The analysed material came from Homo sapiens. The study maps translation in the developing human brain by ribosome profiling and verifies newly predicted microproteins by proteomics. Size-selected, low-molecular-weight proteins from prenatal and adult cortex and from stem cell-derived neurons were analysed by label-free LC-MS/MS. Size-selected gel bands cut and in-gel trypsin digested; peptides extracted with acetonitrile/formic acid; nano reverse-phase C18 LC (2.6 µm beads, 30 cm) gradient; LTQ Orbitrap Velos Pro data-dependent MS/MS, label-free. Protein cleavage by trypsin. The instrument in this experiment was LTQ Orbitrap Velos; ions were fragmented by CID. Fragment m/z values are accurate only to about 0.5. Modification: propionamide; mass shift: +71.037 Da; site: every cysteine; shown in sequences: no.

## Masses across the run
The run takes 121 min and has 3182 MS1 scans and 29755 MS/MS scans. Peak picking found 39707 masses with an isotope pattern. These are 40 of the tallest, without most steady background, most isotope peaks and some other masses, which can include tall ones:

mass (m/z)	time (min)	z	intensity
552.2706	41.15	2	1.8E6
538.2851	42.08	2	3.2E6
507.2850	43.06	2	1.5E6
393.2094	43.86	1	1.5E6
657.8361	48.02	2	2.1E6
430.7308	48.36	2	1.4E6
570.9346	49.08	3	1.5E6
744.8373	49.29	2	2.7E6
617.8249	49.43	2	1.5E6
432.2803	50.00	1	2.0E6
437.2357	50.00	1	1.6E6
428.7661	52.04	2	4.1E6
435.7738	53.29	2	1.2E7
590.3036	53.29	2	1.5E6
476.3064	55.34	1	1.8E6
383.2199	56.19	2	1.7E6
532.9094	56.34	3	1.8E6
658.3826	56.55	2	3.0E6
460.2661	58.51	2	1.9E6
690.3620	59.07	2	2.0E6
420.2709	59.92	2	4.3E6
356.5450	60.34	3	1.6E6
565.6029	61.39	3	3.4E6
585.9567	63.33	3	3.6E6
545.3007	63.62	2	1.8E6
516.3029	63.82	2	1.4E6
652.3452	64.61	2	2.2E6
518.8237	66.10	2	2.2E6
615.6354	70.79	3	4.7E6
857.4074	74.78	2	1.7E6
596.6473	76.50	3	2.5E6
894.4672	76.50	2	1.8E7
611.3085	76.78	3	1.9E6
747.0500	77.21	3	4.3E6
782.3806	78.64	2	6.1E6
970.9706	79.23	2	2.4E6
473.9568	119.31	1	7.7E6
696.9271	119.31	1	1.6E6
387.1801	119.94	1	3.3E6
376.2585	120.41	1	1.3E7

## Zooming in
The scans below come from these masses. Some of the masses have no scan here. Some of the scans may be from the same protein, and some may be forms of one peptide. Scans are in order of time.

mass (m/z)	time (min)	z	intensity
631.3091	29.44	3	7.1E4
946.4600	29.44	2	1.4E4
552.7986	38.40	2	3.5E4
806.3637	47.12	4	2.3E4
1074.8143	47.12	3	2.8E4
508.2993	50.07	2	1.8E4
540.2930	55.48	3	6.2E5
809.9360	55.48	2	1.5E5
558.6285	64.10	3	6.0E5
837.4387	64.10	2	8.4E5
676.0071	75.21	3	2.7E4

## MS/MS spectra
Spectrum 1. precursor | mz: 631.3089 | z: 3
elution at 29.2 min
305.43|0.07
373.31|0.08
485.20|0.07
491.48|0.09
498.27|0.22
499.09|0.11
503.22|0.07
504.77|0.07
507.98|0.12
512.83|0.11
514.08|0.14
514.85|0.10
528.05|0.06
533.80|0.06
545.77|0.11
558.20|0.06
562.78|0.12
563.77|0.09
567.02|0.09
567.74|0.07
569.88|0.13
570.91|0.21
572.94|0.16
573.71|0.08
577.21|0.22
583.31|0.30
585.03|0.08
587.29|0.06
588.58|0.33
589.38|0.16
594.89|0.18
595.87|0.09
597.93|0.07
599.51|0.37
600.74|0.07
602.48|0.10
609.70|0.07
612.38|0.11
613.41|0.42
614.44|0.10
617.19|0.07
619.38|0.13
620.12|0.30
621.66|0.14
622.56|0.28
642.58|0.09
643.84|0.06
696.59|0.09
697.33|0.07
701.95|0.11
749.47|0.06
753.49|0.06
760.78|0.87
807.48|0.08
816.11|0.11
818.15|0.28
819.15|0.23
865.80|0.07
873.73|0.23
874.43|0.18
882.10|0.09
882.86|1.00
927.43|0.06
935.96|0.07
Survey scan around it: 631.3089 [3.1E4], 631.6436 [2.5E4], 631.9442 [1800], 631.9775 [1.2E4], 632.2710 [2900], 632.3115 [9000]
Ranked matches: no confident match

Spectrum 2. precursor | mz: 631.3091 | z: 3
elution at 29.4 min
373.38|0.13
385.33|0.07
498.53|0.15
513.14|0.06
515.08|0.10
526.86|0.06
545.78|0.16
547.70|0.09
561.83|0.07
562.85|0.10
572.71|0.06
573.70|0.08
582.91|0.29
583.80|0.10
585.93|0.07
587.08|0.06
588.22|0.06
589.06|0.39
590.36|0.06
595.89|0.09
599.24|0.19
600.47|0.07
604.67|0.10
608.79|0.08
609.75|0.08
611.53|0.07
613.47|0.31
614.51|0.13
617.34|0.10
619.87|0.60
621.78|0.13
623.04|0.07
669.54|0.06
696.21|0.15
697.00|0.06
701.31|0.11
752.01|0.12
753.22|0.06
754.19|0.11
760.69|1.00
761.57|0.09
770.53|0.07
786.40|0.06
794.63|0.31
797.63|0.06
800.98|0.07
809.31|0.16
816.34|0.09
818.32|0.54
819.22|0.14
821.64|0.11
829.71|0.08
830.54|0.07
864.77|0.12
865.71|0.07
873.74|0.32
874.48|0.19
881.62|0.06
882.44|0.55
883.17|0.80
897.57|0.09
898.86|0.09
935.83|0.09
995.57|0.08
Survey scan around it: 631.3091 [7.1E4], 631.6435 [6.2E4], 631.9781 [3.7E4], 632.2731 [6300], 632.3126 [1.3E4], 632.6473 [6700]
Ranked matches:
1) KEDLRPSAPQQEGEASK with a sodium ion in place of a proton (+21.982 Da) (unlocalised) - 90%
From: Gamma-synuclein (SNCG, O76070)
Peak identities:
770.53 y7
995.57 y9 +PQ
760.69 y14^2
818.32 y15^2 +D
545.78 y15^3
882.44 y16^2 +E
589.06 y16^3
897.57 b8
561.83 b10^2 +PQ
701.31 b12^2 +QE[Cation:Na]
794.63 b14^2 +GE
873.74 b16^2 +AS

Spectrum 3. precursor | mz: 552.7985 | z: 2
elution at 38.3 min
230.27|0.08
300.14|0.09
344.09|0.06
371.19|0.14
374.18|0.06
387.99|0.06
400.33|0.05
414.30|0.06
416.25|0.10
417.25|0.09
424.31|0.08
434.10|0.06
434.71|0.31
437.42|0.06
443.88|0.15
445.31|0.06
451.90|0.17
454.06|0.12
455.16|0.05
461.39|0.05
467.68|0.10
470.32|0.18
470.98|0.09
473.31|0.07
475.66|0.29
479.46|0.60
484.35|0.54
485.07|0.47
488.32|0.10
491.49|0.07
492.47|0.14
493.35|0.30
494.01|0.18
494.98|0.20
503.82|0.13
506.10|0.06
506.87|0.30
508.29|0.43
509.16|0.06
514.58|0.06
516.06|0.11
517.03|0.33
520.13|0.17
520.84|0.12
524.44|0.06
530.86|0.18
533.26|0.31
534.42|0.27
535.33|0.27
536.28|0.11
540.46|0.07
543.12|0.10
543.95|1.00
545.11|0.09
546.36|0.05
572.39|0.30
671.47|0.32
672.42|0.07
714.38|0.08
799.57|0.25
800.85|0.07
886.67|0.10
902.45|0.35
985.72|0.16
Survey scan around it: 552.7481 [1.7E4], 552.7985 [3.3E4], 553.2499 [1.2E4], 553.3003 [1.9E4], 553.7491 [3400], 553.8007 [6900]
Ranked matches:
1) TKENVVQSVT - 99%
From: Gamma-synuclein (SNCG, O76070)
Peak identities:
533.26 y5
230.27 b2 +TK
473.31 b4 +EN
572.39 b5 +V
671.47 b6 +V
799.57 b7 +Q
886.67 b8 +S
985.72 b9 +V
416.25 y4-H2O
445.31 a4
493.35 b9^2 or y9-H2O^2
543.95 precursor-H2O^2
672.42 b6 iso1

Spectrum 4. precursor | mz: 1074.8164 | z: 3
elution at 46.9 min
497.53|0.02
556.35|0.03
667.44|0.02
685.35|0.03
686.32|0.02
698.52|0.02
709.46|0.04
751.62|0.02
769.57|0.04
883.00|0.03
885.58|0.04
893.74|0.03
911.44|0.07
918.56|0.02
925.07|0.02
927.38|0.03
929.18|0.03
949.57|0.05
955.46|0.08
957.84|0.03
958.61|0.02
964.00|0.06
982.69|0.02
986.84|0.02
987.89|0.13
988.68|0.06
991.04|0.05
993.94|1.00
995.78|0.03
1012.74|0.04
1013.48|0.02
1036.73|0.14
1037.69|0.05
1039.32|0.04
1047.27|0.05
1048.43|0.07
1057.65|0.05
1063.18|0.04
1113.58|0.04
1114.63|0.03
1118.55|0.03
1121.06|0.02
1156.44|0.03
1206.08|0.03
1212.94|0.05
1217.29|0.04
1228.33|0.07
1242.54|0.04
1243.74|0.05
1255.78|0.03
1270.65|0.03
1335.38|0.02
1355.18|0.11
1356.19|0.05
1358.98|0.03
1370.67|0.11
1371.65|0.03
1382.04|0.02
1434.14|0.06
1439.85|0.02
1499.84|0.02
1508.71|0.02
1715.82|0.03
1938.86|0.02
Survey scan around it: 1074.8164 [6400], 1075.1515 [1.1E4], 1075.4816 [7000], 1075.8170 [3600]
Ranked matches:
1) EDLRPSAPQQEGEASKEKEEVAEEAQSGGD plus a sodium ion in place of a proton (+21.982 Da), site not determined - 90%
From: Gamma-synuclein (SNCG, O76070)
Peak identities:
556.35 y6
685.35 y7 +E
1113.58 y11
1242.54 y12 +E
1370.67 y13 +K
1499.84 y14 +E
893.74 y17^2 +ASK
1355.18 y26^2
993.94 y28^3 +LR
698.52 b6
769.57 b7 +A
1508.71 b14
991.04 b18^2
987.89 y28-H2O^3 or y28-NH3^3
1114.63 y11 iso1
1371.65 y13 iso1

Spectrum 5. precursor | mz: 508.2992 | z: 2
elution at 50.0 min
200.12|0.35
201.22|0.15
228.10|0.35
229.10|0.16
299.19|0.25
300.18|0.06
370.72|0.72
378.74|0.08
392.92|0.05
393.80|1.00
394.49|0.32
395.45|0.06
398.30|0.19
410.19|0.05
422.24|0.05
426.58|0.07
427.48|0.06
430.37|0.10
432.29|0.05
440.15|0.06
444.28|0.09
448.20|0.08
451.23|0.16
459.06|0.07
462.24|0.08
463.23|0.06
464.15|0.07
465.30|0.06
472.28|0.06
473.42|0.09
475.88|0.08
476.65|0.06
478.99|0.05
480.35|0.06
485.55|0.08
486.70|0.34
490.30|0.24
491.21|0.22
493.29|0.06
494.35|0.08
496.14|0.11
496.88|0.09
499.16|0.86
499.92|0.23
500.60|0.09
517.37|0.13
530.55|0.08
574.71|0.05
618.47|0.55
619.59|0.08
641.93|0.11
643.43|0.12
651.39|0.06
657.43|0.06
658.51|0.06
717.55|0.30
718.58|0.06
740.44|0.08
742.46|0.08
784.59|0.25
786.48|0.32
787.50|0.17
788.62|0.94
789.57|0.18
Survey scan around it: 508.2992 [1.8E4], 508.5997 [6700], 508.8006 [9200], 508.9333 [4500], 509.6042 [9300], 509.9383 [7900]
Ranked matches:
1) NIAVTSGVVR - 99%
From: Gamma-synuclein (SNCG, O76070)
Peak identities:
430.37 y4
517.37 y5 +S
618.47 y6 +T
717.55 y7 +V
788.62 y8 +A
451.23 y9^2 +I
228.10 b2 +NI
299.19 b3 +A
398.30 b4 +V
643.43 b7 +TSG
742.46 b8 +V
200.12 a2
619.59 y6 iso1
718.58 y7 iso1
789.57 y8 iso1

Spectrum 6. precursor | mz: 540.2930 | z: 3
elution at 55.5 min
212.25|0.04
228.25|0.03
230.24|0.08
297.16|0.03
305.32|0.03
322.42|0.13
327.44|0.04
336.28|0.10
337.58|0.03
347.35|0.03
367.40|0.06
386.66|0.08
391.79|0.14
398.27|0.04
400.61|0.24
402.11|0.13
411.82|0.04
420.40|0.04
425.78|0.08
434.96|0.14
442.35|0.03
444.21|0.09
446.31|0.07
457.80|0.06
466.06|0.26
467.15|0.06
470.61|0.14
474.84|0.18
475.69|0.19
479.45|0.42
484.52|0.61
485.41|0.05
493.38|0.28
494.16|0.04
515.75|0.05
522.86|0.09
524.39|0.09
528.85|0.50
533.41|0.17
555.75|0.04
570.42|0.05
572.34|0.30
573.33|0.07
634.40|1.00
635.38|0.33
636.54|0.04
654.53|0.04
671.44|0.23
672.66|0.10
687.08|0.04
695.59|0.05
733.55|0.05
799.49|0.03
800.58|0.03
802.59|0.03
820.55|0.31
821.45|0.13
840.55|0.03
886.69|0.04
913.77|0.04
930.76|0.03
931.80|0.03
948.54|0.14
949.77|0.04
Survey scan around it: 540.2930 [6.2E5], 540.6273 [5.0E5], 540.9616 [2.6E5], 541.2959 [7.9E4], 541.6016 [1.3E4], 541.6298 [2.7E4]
Relative to scan 3, the neutral mass is about 514.27 Da heavier. The peaks in common include scan 3's b2, b5, b6 and b7.
Ranked matches:
1) TKENVVQSVTSVAEK - 99%
From: Gamma-synuclein (SNCG, O76070)
Peak identities:
347.35 y3 +AEK
446.31 y4 +V
533.41 y5 +S
634.40 y6 +T
733.55 y7 +V
367.40 y7^2
820.55 y8 +S
948.54 y9 +Q
474.84 y9^2
524.39 y10^2 +V
695.59 y13^2 +ENV
230.24 b2 +TK
572.34 b5 +ENV
671.44 b6 +V
336.28 b6^2
799.49 b7 +Q
400.61 b7^2
444.21 b8^2 +S
493.38 b9^2 +V
212.25 b2-H2O
434.96 b8-H2O^2
484.52 b9-H2O^2
573.33 b5 iso1
635.38 y6 iso1
821.45 y8 iso1

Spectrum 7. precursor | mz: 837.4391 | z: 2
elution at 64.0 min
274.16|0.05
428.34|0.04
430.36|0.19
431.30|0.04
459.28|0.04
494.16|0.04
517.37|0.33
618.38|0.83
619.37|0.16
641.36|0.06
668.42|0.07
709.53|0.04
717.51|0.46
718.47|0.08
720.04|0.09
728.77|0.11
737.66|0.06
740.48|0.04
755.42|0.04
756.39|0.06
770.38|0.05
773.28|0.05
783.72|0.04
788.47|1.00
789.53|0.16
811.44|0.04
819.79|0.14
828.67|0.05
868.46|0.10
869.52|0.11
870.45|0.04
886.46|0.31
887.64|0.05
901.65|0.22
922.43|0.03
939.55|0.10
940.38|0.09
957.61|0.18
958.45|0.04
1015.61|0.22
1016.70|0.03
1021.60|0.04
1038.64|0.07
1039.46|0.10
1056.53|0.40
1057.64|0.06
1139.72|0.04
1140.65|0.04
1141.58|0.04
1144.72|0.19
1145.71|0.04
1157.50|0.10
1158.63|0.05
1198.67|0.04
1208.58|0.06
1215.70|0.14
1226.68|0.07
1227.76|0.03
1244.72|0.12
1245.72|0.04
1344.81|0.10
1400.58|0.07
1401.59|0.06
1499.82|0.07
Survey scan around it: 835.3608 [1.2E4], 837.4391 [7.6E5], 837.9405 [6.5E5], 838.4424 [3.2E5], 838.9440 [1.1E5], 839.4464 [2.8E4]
Compared with scan 5, this peptide measures about 658.28 Da heavier. The peaks in common include that scan's y4, y5, y6, y7 and y8. Shifted by that mass: that scan's b2 to 886.46 (b8 here), b3 to 957.61 (b9 here), b4 to 1056.53 (b10 here).
Ranked matches:
1) TVEEAENIAVTSGVVR - 99%
From: Gamma-synuclein (SNCG, O76070)
Peak identities:
274.16 y2 +VR
430.36 y4 +GV
517.37 y5 +S
618.38 y6 +T
717.51 y7 +V
788.47 y8 +A
901.65 y9 +I
1015.61 y10 +N
1144.72 y11 +E
1215.70 y12 +A
1344.81 y13 +E
737.66 y14^2 +E
459.28 b4
773.28 b7 +AEN
886.46 b8 +I
957.61 b9 +A
1056.53 b10 +V
1157.50 b11 +T
1244.72 b12 +S
1499.82 b15 +GVV
1198.67 y12-NH3
641.36 b6-H2O
755.42 b7-H2O
756.39 b7-NH3
868.46 b8-H2O
869.52 b8-NH3
939.55 b9-H2O
1038.64 b10-H2O
1039.46 b10-NH3
1139.72 b11-H2O
1226.68 b12-H2O
828.67 precursor-H2O^2
619.37 y6 iso1
718.47 y7 iso1
789.53 y8 iso1
870.45 b8-NH3 iso1
887.64 b8 iso1
958.45 b9 iso1
1016.70 y10 iso1
1057.64 b10 iso1
1145.71 y11 iso1
1158.63 b11 iso1
1245.72 b12 iso1

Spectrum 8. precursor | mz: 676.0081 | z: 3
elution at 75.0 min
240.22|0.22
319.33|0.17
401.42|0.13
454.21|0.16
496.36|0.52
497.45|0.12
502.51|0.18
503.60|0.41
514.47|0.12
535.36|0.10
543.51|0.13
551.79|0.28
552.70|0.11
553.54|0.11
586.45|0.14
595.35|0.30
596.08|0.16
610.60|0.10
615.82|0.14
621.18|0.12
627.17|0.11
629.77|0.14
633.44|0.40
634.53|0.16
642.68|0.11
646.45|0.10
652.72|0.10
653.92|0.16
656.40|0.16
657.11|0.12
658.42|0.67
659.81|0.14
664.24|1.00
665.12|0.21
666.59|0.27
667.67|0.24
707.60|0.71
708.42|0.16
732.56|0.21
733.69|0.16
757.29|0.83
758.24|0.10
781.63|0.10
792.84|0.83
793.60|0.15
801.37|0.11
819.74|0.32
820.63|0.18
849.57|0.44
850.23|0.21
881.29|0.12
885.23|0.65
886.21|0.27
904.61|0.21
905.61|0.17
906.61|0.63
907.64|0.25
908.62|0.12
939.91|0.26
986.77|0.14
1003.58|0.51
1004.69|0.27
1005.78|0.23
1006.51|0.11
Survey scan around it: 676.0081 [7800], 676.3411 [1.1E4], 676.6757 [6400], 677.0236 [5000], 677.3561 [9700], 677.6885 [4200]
Ranked matches:
1) EQANAVSEAVVSSVNTVATK and a sodium ion in place of a proton (+21.982 Da), position not fixed by the fragments - 90%
From: Gamma-synuclein (SNCG, O76070)
Peak identities:
319.33 y3 +ATK
633.44 y6 +NTV
732.56 y7 +V
819.74 y8 +S
906.61 y9 +S
503.60 y10^2 +V
664.24 y13^2 +E[Cation:Na]AV
707.60 y14^2 +S
757.29 y15^2 +V
792.84 y16^2 +A
849.57 y17^2 +N
885.23 y18^2 +A
514.47 b5
240.22 b2-H2O
496.36 b5-H2O
904.61 b9-H2O
502.51 b10-H2O^2 or y5-NH3
595.35 b6-H2O or b12-H2O^2
497.45 b5-H2O iso1
634.53 y6 iso1
820.63 y8 iso1
907.64 y9 iso1

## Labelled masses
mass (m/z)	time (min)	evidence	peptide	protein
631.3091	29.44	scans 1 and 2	KEDLRPSAPQQEGEASK with a sodium ion in place of a proton (+21.982 Da); the site is not settled	SNCG
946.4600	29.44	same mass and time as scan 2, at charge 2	KEDLRPSAPQQEGEASK and a sodium ion in place of a proton (+21.982 Da), position not fixed by the fragments	SNCG
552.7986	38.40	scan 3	TKENVVQSVT	SNCG
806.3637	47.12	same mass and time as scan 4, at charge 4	EDLRPSAPQQEGEASKEKEEVAEEAQSGGD plus a sodium ion in place of a proton (+21.982 Da), site not determined	SNCG
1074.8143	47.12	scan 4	EDLRPSAPQQEGEASKEKEEVAEEAQSGGD and a sodium ion in place of a proton (+21.982 Da), position not fixed by the fragments	SNCG
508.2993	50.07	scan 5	NIAVTSGVVR	SNCG
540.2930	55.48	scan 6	TKENVVQSVTSVAEK	SNCG
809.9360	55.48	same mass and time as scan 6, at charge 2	TKENVVQSVTSVAEK	SNCG
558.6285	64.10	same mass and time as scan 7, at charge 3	TVEEAENIAVTSGVVR	SNCG
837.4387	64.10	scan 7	TVEEAENIAVTSGVVR	SNCG
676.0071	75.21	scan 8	EQANAVSEAVVSSVNTVATK plus a sodium ion in place of a proton (+21.982 Da), site not determined	SNCG

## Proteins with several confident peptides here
- Scans 2, 3, 4, 5, 6, 7 and 8: 7 peptides of Gamma-synuclein (SNCG, O76070). These scans cover residues 44-58 and 61-127 of its 127 residues.